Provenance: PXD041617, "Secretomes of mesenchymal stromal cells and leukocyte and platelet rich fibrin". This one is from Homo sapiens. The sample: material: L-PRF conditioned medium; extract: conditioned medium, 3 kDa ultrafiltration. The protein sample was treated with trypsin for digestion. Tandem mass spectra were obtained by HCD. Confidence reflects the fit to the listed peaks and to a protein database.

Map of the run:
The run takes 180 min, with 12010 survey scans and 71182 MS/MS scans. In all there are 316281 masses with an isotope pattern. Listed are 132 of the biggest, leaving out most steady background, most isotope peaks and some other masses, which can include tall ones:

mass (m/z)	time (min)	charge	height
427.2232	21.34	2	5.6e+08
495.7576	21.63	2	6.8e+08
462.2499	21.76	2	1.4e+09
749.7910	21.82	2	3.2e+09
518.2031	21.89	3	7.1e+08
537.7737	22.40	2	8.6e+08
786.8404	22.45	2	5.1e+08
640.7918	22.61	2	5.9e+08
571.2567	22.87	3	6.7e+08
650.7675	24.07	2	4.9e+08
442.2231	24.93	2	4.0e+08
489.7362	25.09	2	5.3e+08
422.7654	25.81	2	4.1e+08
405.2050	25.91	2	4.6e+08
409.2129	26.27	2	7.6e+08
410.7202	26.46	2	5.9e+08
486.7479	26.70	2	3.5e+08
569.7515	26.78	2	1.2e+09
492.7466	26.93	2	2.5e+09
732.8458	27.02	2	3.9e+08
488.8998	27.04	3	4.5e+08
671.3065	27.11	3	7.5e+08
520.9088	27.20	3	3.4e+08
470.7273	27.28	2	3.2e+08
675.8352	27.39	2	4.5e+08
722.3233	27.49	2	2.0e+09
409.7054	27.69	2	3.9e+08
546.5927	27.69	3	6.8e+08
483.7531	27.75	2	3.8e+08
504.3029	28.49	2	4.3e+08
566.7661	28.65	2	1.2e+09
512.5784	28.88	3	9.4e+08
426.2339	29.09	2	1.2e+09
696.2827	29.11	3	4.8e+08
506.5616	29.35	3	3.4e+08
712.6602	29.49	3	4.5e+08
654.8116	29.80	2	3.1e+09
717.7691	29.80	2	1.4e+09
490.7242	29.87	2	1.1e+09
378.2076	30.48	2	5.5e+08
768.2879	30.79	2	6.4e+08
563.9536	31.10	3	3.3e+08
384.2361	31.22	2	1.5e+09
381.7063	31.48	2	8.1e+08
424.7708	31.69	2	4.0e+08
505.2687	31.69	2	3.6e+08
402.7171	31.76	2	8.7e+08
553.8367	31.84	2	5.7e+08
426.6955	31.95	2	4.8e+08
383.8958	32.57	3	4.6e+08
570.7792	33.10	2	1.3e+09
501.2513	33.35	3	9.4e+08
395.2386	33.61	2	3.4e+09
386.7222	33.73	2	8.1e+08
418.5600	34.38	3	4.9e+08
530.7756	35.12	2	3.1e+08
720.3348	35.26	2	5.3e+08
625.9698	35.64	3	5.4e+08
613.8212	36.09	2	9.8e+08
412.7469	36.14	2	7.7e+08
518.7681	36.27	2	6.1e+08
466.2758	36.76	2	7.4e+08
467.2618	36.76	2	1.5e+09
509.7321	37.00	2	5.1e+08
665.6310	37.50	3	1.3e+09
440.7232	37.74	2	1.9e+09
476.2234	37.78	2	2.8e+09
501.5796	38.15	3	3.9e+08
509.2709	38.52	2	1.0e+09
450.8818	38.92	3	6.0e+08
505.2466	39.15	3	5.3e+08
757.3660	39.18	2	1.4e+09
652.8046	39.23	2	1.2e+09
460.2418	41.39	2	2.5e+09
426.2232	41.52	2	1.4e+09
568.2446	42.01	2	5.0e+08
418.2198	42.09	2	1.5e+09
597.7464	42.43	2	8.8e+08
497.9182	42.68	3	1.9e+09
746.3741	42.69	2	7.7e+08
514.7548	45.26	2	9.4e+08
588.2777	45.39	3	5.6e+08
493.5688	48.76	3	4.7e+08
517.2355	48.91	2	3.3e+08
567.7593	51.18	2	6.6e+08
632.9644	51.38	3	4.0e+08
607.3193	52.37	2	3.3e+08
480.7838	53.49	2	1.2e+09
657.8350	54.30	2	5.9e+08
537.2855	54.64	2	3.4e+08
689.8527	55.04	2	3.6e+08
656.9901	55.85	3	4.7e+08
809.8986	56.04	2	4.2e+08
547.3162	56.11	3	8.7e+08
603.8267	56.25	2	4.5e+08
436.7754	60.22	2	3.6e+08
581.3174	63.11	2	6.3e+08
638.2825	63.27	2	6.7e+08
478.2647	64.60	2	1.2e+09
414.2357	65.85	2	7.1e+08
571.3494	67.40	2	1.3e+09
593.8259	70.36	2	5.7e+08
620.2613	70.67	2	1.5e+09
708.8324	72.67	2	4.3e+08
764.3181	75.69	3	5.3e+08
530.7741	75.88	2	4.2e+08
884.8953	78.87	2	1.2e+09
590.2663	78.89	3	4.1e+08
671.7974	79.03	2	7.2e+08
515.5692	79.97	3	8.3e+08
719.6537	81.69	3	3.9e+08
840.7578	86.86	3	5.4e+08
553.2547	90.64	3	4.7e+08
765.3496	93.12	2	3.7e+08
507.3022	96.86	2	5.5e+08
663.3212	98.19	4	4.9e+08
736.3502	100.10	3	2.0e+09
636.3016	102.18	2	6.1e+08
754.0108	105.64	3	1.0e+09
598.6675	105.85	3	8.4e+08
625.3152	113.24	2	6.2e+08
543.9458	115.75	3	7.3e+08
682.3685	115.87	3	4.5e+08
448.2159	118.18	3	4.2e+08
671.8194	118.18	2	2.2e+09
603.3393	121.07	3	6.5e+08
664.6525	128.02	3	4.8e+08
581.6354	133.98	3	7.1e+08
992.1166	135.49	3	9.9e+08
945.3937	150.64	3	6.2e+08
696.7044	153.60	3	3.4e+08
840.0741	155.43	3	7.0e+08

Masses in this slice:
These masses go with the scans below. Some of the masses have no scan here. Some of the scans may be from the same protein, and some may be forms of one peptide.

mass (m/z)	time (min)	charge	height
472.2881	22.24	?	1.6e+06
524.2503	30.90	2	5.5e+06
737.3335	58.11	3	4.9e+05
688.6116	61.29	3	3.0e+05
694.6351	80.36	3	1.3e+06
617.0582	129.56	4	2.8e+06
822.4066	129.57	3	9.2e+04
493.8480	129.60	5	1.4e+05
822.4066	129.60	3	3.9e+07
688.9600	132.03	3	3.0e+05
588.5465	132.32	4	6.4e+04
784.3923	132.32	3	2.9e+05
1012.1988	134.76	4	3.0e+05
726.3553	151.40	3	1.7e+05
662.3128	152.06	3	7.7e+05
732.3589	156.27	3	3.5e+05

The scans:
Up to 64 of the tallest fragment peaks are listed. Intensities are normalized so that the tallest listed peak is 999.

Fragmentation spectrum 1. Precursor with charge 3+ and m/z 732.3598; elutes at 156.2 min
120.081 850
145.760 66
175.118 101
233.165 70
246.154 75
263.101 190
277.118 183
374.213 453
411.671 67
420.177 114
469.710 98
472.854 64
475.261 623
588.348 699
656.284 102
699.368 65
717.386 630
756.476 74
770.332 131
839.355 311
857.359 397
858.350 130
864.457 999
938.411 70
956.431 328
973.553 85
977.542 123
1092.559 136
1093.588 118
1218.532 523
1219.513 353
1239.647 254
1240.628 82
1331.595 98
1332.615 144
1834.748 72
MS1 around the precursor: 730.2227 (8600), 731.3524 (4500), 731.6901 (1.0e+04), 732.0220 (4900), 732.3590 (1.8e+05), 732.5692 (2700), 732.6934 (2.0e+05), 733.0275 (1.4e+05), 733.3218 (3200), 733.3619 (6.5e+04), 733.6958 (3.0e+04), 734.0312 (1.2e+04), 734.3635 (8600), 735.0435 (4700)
Rank 1: IPESGGDNSVFDIFELTGAAR (0.99)
Source protein: Thrombospondin-1 (THBS1, P07996)
Peak labels: 175.12 (y1 +R); 246.15 (y2 +A); 374.21 (y4 +GA); 475.26 (y5 +T); 588.35 (y6 +L); 717.39 (y7 +E); 864.46 (y8 +F); 977.54 (y9 +I); 1092.56 (y10 +D); 1239.65 (y11 +F); 656.28 (b7); 770.33 (b8 +N); 857.36 (b9 +S); 956.43 (b10 +V); 1218.53 (b12 +FD); 1331.60 (b13 +I); 699.37 (y7-H2O); 839.36 (b9-H2O); 938.41 (b10-H2O); 263.10 (internal-FD); 277.12 (internal-FE); 120.08 (imm F)

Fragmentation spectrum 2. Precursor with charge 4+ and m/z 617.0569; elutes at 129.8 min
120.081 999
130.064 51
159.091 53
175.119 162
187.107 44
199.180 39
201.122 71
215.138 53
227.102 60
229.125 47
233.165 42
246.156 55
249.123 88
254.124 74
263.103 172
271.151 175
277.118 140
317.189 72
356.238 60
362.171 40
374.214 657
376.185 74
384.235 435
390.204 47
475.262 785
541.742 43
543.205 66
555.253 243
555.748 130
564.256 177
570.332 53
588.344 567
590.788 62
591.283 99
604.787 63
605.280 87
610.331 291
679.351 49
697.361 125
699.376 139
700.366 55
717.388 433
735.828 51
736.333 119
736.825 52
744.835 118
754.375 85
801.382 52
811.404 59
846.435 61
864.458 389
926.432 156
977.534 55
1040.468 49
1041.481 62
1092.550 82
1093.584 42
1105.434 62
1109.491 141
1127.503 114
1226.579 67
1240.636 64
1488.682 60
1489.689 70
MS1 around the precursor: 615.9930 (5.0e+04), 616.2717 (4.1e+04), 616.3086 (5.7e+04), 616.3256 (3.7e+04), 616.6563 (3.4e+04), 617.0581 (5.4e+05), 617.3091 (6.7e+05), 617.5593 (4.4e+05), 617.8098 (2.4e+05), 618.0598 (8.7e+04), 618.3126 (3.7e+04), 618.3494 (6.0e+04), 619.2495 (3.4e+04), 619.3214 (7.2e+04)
Compared with scan 1, this peptide measures about 270.14 Da heavier. Recurring here: that scan's y1, y2, y4, y5, y6, y7, y8 and y9. Shifted by that mass: scan 1's b7 to 926.43 (b9 here), b8 to 1040.47 (b10 here), b9 to 1127.50 (b11 here), b10 to 1226.58 (b12 here), b12 to 1488.68 (b14 here).
Rank 1: NRIPESGGDNSVFDIFELTGAAR (0.99)
Source protein: Thrombospondin-1 (THBS1, P07996)
Peak labels: 175.12 (y1 +R); 246.16 (y2 +A); 317.19 (y3 +A); 374.21 (y4 +G); 475.26 (y5 +T); 588.34 (y6 +L); 717.39 (y7 +E); 864.46 (y8 +F); 977.53 (y9 +I); 1041.48 (y20(2+)); 271.15 (b2 +NR); 384.24 (b3 +I); 610.33 (b5 +PE); 697.36 (b6 +S); 754.38 (b7 +G); 811.40 (b8 +G); 926.43 (b9 +D); 1040.47 (b10 +N); 1127.50 (b11 +S); 564.26 (b11(2+)); 1226.58 (b12 +V); 1488.68 (b14 +FD); 744.84 (b14(2+)); 801.38 (b15(2+) +I); 570.33 (y6-H2O); 699.38 (y7-H2O); 700.37 (y7-NH3); 846.44 (y8-H2O); 254.12 (b2-NH3); 679.35 (b6-H2O); 1109.49 (b11-H2O); 555.25 (b11-H2O(2+)); 555.75 (b11-NH3(2+)); 604.79 (b12-H2O(2+)); 605.28 (b12-NH3(2+)); 735.83 (b14-H2O(2+)); 736.33 (b14-NH3(2+)); 356.24 (a3); 187.11 (internal-SV); 215.14 (internal-LT); 227.10 (internal-PE); 249.12 (internal-FE-CO); 263.10 (internal-FD); 277.12 (internal-FE); 362.17 (internal-VFD); 376.19 (internal-FDI); 390.20 (internal-IFE); 543.21 (internal-PESGGD); 120.08 (imm F); 1489.69 (b14+i)

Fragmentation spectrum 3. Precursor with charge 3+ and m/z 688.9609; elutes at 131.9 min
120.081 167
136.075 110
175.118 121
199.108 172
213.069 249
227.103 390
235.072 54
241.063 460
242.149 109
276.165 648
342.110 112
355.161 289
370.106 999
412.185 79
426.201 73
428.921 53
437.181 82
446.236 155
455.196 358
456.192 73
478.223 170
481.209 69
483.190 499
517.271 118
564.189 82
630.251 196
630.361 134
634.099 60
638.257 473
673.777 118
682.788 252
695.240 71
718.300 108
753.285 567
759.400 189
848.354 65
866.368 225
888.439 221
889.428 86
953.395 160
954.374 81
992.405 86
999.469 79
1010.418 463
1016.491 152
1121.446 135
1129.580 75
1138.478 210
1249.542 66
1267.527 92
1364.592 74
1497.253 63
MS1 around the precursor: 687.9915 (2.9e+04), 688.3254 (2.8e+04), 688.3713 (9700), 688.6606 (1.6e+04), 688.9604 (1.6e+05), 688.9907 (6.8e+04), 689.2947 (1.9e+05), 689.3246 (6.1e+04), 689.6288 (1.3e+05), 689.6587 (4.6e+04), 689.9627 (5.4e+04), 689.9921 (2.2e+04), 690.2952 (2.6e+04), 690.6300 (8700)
Rank 1: C[Pyro-carbamidomethyl]PELFAPEQGSLDC[Carbamidomethyl]SDTR (0.75)
Source protein: P-selectin (SELP, P16109), if the peptide is right
Peak labels: 175.12 (y1 +R); 276.17 (y2 +T); 478.22 (y4 +SD); 638.26 (y5 +C[Carbamidomethyl]); 753.29 (y6 +D); 866.37 (y7 +L); 953.40 (y8 +S); 1010.42 (y9 +G); 1138.48 (y10 +Q); 1267.53 (y11 +E); 682.79 (y12(2+) +P); 718.30 (y13(2+) +A); 241.06 (b2 +C[Pyro-carbamidomethyl]P); 370.11 (b3 +E); 483.19 (b4 +L); 630.25 (b5 +F); 848.35 (y7-H2O); 992.41 (y9-H2O); 1121.45 (y10-NH3); 673.78 (y12-H2O(2+)); 213.07 (a2); 342.11 (a3); 455.20 (a4); 199.11 (internal-PE-CO); 227.10 (internal-PE); 355.16 (internal-PEQ); 412.19 (internal-PEQG); 120.08 (imm F)

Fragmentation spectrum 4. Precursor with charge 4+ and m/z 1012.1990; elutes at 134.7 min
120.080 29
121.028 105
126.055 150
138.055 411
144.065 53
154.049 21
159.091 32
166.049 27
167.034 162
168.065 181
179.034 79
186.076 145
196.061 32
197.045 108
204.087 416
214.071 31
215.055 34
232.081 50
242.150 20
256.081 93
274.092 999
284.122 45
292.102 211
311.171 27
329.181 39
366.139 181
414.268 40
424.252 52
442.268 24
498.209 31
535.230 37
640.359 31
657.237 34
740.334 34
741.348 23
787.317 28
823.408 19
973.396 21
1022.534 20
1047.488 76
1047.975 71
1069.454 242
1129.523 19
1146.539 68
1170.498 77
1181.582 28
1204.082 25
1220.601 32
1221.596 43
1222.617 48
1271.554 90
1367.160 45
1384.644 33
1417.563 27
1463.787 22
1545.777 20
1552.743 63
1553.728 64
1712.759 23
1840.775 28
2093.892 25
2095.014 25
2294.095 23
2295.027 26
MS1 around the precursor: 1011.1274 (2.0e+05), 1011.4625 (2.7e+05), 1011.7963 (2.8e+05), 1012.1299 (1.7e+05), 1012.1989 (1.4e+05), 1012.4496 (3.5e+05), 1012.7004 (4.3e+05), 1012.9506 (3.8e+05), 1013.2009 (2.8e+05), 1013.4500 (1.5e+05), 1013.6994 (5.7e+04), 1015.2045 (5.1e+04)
Rank 1: GIASLPTPGVQC[Carbamidomethyl]PALTTPGQGTMYC[Carbamidomethyl]R with O-linked sugar of composition HexNAc2Hex2NeuAc2 (+1312.455 Da) (unlocalised) (0.90)
Source protein: P-selectin (SELP, P16109)
Peak labels: 498.21 (y3 +YC[Carbamidomethyl]R); 787.32 (y6 +GTM); 1069.45 (y9 +PGQ); 535.23 (y9(2+)); 1170.50 (y10 +T); 1271.55 (y11 +T); 1384.64 (y12 +L); 1552.74 (y14 +PA); 1712.76 (y15 +C[Carbamidomethyl]); 1047.49 (y19(2+)); 1146.54 (y21(2+) +PT); 242.15 (b3 +GIA); 329.18 (b4 +S); 442.27 (b5 +L); 640.36 (b7 +PT); 1181.58 (b12); 311.17 (b4-H2O); 424.25 (b5-H2O); 414.27 (a5); 138.06 (HexNAc fragment); 144.07 (HexNAc fragment); 168.07 (HexNAc-2H2O); 186.08 (HexNAc-H2O); 204.09 (HexNAc); 274.09 (NeuAc-H2O); 292.10 (NeuAc); 366.14 (HexHexNAc); 657.24 (HexHexNAcNeuAc); 1367.16 (Y0(2+))

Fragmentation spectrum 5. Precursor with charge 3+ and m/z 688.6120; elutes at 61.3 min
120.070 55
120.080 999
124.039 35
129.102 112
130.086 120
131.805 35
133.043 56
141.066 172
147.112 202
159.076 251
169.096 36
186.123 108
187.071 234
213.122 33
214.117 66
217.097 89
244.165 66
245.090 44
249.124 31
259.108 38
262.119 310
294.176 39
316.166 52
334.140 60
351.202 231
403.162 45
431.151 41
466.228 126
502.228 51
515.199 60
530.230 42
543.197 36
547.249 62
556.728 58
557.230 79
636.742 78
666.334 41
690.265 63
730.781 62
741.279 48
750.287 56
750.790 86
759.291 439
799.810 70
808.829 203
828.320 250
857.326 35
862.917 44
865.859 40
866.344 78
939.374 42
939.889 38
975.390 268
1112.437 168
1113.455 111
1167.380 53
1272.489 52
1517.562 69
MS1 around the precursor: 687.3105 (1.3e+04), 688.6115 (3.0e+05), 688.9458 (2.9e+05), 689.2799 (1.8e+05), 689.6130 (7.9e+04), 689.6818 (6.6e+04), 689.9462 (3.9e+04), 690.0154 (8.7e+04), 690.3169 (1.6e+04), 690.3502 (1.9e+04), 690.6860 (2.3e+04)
Rank 1: GEFNVGSTC[Carbamidomethyl]HFSC[Carbamidomethyl]DN[Deamidated]GFK (0.99)
Source protein: P-selectin (SELP, P16109)
Peak labels: 147.11 (y1 +K); 294.18 (y2 +F); 351.20 (y3 +G); 466.23 (y4 +N[Deamidated]); 741.28 (y6 +C[Carbamidomethyl]D); 828.32 (y7 +S); 975.39 (y8 +F); 1112.44 (y9 +H); 556.73 (y9(2+)); 1272.49 (y10 +C[Carbamidomethyl]); 636.74 (y10(2+)); 730.78 (y12(2+) +ST); 1517.56 (y13 +G); 759.29 (y13(2+)); 808.83 (y14(2+) +V); 865.86 (y15(2+) +N); 939.37 (y16(2+) +F); 187.07 (b2 +GE); 334.14 (b3 +F); 547.25 (b5 +NV); 799.81 (b14(2+)); 857.33 (b15(2+) +N[Deamidated]); 129.10 (y1-H2O); 130.09 (y1-NH3); 750.29 (y13-H2O(2+)); 750.79 (y13-NH3(2+)); 431.15 (b4-NH3); 530.23 (b5-NH3); 159.08 (a2); 186.12 (internal-NV-CO); 214.12 (internal-NV); 262.12 (internal-FN); 120.08 (imm F); 133.04 (imm C(cam)); 557.23 (y9(2+)+i)

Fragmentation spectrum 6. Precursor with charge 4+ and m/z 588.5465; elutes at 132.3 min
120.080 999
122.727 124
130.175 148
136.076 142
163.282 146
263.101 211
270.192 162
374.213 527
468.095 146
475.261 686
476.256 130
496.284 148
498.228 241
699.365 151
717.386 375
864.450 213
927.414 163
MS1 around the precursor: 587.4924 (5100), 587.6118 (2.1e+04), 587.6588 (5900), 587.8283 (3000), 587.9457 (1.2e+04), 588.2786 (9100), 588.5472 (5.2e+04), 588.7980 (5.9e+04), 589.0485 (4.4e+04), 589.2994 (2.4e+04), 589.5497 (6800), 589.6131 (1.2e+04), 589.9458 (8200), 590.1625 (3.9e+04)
Relative to scan 2, the neutral mass is about 114.04 Da lighter. Recurring here: that scan's y4, y5, y7 and y8. Shifted by that mass: scan 2's b3 to 270.19 (b2 here), b5 to 496.28 (b4 here).
Rank 1: RIPESGGDNSVFDIFELTGAAR (0.90)
Source protein: Thrombospondin-1 (THBS1, P07996)
Peak labels: 374.21 (y4); 475.26 (y5 +T); 717.39 (y7 +EL); 864.45 (y8 +F); 270.19 (b2 +RI); 496.28 (b4 +PE); 699.37 (y7-H2O); 498.23 (b10-H2O(2+)); 263.10 (internal-FD); 120.08 (imm F)

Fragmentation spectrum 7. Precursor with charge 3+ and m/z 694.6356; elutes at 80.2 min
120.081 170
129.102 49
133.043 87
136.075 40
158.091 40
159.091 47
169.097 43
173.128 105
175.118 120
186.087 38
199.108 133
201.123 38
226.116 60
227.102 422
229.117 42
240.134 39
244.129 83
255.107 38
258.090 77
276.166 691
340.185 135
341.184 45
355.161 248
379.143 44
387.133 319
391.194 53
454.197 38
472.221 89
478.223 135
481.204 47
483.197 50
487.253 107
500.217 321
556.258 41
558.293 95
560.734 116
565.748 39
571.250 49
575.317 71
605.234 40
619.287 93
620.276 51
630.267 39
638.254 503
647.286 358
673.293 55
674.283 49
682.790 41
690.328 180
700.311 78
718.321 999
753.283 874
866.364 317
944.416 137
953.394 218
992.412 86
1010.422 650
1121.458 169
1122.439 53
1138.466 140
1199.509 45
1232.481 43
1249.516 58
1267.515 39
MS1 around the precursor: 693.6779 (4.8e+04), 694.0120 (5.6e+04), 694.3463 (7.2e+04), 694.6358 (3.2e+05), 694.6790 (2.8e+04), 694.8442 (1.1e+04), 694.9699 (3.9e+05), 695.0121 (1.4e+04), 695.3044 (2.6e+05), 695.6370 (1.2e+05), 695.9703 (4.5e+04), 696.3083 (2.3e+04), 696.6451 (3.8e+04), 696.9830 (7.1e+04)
Rank 1: C[Carbamidomethyl]PELFAPEQGSLDC[Carbamidomethyl]SDTR (0.99)
Source protein: P-selectin (SELP, P16109)
Peak labels: 175.12 (y1 +R); 276.17 (y2 +T); 391.19 (y3 +D); 478.22 (y4 +S); 638.25 (y5 +C[Carbamidomethyl]); 753.28 (y6 +D); 866.36 (y7 +L); 953.39 (y8 +S); 1010.42 (y9 +G); 1138.47 (y10 +Q); 1267.52 (y11 +E); 682.79 (y12(2+) +P); 258.09 (b2 +C[Carbamidomethyl]P); 387.13 (b3 +E); 500.22 (b4 +L); 647.29 (b5 +F); 718.32 (b6 +A); 944.42 (b8 +PE); 158.09 (y1-NH3); 992.41 (y9-H2O); 1121.46 (y10-NH3); 560.73 (y10-H2O(2+)); 1249.52 (y11-H2O); 674.28 (y12-NH3(2+)); 700.31 (b6-H2O); 1199.51 (b11-NH3); 133.04 (a1); 472.22 (a4); 619.29 (a5); 690.33 (a6); 169.10 (internal-AP); 173.13 (internal-SL-CO); 186.09 (internal-QG); 199.11 (internal-PE-CO); 201.12 (internal-SL); 227.10 (internal-PE); 229.12 (internal-LD); 340.19 (internal-PEL); 355.16 (internal-PEQ); 487.25 (internal-PELF); 558.29 (internal-PELFA); 120.08 (imm F)

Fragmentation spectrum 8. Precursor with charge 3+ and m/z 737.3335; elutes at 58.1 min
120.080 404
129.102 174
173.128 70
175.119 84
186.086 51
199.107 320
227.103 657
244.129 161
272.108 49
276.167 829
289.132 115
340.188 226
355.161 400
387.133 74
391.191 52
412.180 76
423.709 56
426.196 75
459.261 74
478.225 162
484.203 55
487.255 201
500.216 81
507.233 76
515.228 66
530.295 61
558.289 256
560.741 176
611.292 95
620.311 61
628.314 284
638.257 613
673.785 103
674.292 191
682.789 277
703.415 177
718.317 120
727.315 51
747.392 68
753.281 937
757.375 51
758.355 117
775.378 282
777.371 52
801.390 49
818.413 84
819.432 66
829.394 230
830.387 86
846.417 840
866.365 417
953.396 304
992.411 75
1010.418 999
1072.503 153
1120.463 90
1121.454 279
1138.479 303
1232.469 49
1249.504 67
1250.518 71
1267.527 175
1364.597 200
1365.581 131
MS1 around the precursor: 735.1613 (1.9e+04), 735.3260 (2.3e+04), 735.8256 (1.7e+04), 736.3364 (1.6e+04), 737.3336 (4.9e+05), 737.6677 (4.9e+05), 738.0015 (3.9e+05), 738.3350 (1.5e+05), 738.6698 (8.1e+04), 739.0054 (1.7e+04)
Compared with scan 7, this peptide measures about 128.09 Da heavier. The peaks in common include that scan's y5, y6, y7, y8, y9, y10, y11 and y12(2+). Moved by the same mass: scan 7's b3 to 515.23 (b4 here), b4 to 628.31 (b5 here), b5 to 775.38 (b6 here), b6 to 846.42 (b7 here), b8 to 1072.50 (b9 here).
Rank 1: KC[Carbamidomethyl]PELFAPEQGSLDC[Carbamidomethyl]SDTR (0.99)
Source protein: P-selectin (SELP, P16109)
Peak labels: 175.12 (y1 +R); 276.17 (y2 +T); 391.19 (y3 +D); 478.23 (y4 +S); 638.26 (y5 +C[Carbamidomethyl]); 753.28 (y6 +D); 866.37 (y7 +L); 953.40 (y8 +S); 1010.42 (y9 +G); 1138.48 (y10 +Q); 1267.53 (y11 +E); 682.79 (y12(2+) +P); 718.32 (y13(2+) +A); 289.13 (b2 +KC[Carbamidomethyl]); 515.23 (b4 +PE); 628.31 (b5 +L); 775.38 (b6 +F); 846.42 (b7 +A); 423.71 (b7(2+)); 1072.50 (b9 +PE); 992.41 (y9-H2O); 1120.46 (y10-H2O); 1121.45 (y10-NH3); 560.74 (y10-H2O(2+)); 1249.50 (y11-H2O); 673.79 (y12-H2O(2+)); 272.11 (b2-NH3); 611.29 (b5-NH3); 757.38 (b6-H2O); 758.36 (b6-NH3); 829.39 (b7-NH3); 186.09 (internal-QG); 199.11 (internal-PE-CO); 227.10 (internal-PE); 340.19 (internal-PEL); 355.16 (internal-PEQ); 387.13 (internal-C[Carbamidomethyl]PE); 412.18 (internal-PEQG); 426.20 (internal-APEQ); 487.26 (internal-PELF); 500.22 (internal-C[Carbamidomethyl]PEL); 558.29 (internal-PELFA); 120.08 (imm F)

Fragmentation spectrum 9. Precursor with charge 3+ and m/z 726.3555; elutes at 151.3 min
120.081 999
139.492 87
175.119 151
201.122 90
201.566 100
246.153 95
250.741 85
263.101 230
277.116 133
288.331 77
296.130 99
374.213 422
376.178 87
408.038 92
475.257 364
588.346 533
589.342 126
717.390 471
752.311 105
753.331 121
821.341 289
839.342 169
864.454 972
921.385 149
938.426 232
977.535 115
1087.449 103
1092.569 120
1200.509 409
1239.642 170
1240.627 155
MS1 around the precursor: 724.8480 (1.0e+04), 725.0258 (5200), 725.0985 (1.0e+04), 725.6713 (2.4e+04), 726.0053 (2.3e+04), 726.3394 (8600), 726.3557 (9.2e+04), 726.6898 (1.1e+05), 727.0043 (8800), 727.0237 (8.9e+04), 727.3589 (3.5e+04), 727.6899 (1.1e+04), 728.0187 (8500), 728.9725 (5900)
Rank 1: IPESGGD[Dehydrated]NSVFDIFELTGAAR (0.30) / IPES[Dehydrated]GGDNSVFDIFELTGAAR (0.25) / IPE[Dehydrated]SGGDNSVFDIFELTGAAR (0.15) / IPESGGDNS[Dehydrated]VFDIFELTGAAR (0.15)
Source protein: Thrombospondin-1 (THBS1, P07996)
Peak labels, assuming the first: 175.12 (y1 +R); 246.15 (y2 +A); 374.21 (y4 +GA); 475.26 (y5 +T); 588.35 (y6 +L); 717.39 (y7 +E); 864.45 (y8 +F); 977.54 (y9 +I); 1092.57 (y10 +D); 1239.64 (y11 +F); 752.31 (b8); 839.34 (b9 +S); 938.43 (b10 +V); 1200.51 (b12 +FD); 821.34 (b9-H2O); 921.39 (b10-NH3); 263.10 (internal-FD); 277.12 (internal-FE); 120.08 (imm F)

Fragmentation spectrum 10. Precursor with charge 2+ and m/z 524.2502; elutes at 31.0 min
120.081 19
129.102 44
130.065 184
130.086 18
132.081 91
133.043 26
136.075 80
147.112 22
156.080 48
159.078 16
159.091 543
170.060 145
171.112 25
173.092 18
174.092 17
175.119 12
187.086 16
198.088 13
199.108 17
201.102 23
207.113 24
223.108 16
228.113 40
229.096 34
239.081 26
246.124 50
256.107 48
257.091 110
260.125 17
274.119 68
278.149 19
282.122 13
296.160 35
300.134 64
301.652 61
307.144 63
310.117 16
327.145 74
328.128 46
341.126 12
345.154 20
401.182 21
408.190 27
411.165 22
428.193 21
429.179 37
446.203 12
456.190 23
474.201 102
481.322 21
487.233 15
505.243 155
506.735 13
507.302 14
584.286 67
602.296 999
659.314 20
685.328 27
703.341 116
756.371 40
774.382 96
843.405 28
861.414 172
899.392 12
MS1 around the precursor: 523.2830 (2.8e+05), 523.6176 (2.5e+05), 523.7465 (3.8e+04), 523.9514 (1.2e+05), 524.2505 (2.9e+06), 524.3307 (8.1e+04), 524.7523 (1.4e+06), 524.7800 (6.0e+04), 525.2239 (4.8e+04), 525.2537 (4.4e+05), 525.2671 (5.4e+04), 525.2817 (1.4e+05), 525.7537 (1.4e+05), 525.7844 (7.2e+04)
Rank 1: WSATPPTC[Carbamidomethyl]K (0.99)
Source protein: P-selectin (SELP, P16109)
Peak labels: 147.11 (y1 +K); 307.14 (y2 +C[Carbamidomethyl]); 408.19 (y3 +T); 505.24 (y4 +P); 602.30 (y5 +P); 301.65 (y5(2+)); 703.34 (y6 +T); 774.38 (y7 +A); 861.41 (y8 +S); 274.12 (b2 +WS); 345.15 (b3 +A); 446.20 (b4 +T); 129.10 (y1-H2O); 130.09 (y1-NH3); 487.23 (y4-H2O); 584.29 (y5-H2O); 685.33 (y6-H2O); 756.37 (y7-H2O); 843.41 (y8-H2O); 256.11 (b2-H2O); 327.15 (b3-H2O); 428.19 (b4-H2O); 246.12 (a2); 159.08 (internal-SA); 171.11 (internal-TP-CO); 173.09 (internal-AT); 199.11 (internal-TP); 260.13 (internal-SAT); 278.15 (internal-TPP-H2O); 296.16 (internal-TPP); 456.19 (internal-PPTC[Carbamidomethyl]); 133.04 (imm C(cam)); 159.09 (imm W)

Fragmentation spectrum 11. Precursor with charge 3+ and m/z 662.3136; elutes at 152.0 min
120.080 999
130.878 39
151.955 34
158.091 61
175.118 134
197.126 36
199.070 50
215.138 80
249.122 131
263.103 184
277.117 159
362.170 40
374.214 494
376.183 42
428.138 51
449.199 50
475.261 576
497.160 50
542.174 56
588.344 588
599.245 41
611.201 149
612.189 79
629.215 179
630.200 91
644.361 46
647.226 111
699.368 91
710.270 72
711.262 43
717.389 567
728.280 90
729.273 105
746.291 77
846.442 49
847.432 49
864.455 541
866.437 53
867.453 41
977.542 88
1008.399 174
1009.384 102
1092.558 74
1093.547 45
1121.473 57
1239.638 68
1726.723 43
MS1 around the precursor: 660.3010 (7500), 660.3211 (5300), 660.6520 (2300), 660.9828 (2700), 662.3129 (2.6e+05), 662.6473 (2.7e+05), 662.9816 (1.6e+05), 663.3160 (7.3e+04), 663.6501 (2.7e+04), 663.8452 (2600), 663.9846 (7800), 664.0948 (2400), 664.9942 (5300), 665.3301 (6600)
Relative to scan 1, the neutral mass is about 210.14 Da lighter. The peaks in common include that scan's y4, y5, y6, y7, y8, y9, y10 and y11. Moved by the same mass: scan 1's b9 to 647.23 (b7 here), b10 to 746.29 (b8 here), b12 to 1008.40 (b10 here), b13 to 1121.47 (b11 here).
Rank 1: ESGGDNSVFDIFELTGAAR (0.99)
Source protein: Thrombospondin-1 (THBS1, P07996)
Peak labels: 175.12 (y1 +R); 374.21 (y4 +GAA); 475.26 (y5 +T); 588.34 (y6 +L); 717.39 (y7 +E); 864.46 (y8 +F); 977.54 (y9 +I); 1092.56 (y10 +D); 1239.64 (y11 +F); 647.23 (b7); 746.29 (b8 +V); 1008.40 (b10 +FD); 1121.47 (b11 +I); 158.09 (y1-NH3); 846.44 (y8-H2O); 847.43 (y8-NH3); 199.07 (b2-H2O); 428.14 (b5-H2O); 629.22 (b7-H2O); 630.20 (b7-NH3); 728.28 (b8-H2O); 729.27 (b8-NH3); 197.13 (internal-LT-H2O); 215.14 (internal-LT); 249.12 (internal-FE-CO); 263.10 (internal-FD); 277.12 (internal-FE); 362.17 (internal-VFD); 376.18 (internal-FDI); 449.20 (internal-SVFD); 120.08 (imm F)

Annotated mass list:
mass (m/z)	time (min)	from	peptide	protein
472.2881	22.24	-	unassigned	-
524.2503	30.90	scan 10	WSATPPTC[Carbamidomethyl]K	SELP
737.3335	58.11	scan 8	KC[Carbamidomethyl]PELFAPEQGSLDC[Carbamidomethyl]SDTR	SELP
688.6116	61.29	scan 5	GEFNVGSTC[Carbamidomethyl]HFSC[Carbamidomethyl]DN[Deamidated]GFK	SELP
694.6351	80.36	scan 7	C[Carbamidomethyl]PELFAPEQGSLDC[Carbamidomethyl]SDTR	SELP
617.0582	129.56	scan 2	NRIPESGGDNSVFDIFELTGAAR	THBS1
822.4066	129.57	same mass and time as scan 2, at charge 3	NRIPESGGDNSVFDIFELTGAAR	THBS1
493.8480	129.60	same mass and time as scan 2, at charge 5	NRIPESGGDNSVFDIFELTGAAR	THBS1
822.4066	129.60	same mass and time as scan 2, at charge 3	NRIPESGGDNSVFDIFELTGAAR	THBS1
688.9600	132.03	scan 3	C[Pyro-carbamidomethyl]PELFAPEQGSLDC[Carbamidomethyl]SDTR (uncertain)	SELP, if the peptide is right
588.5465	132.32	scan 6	RIPESGGDNSVFDIFELTGAAR	THBS1
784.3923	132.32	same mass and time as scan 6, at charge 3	RIPESGGDNSVFDIFELTGAAR	THBS1
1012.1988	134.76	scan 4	GIASLPTPGVQC[Carbamidomethyl]PALTTPGQGTMYC[Carbamidomethyl]R and O-linked sugar of composition HexNAc2Hex2NeuAc2 (+1312.455 Da), position not fixed by the fragments	SELP
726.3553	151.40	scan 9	IPESGGD[Dehydrated]NSVFDIFELTGAAR (site uncertain)	THBS1
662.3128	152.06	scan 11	ESGGDNSVFDIFELTGAAR	THBS1
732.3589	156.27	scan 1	IPESGGDNSVFDIFELTGAAR	THBS1

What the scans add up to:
- Scans 1, 2, 6, 9 and 11: 4 peptides of Thrombospondin-1 (THBS1, P07996). These scans cover residues 19-41 of its 1170 residues.
- Scans 4, 5, 7, 8 and 10: 5 peptides of P-selectin (SELP, P16109). These scans cover residues 571-607 and 622-656 of its 830 residues. Scan 3 may belong here too.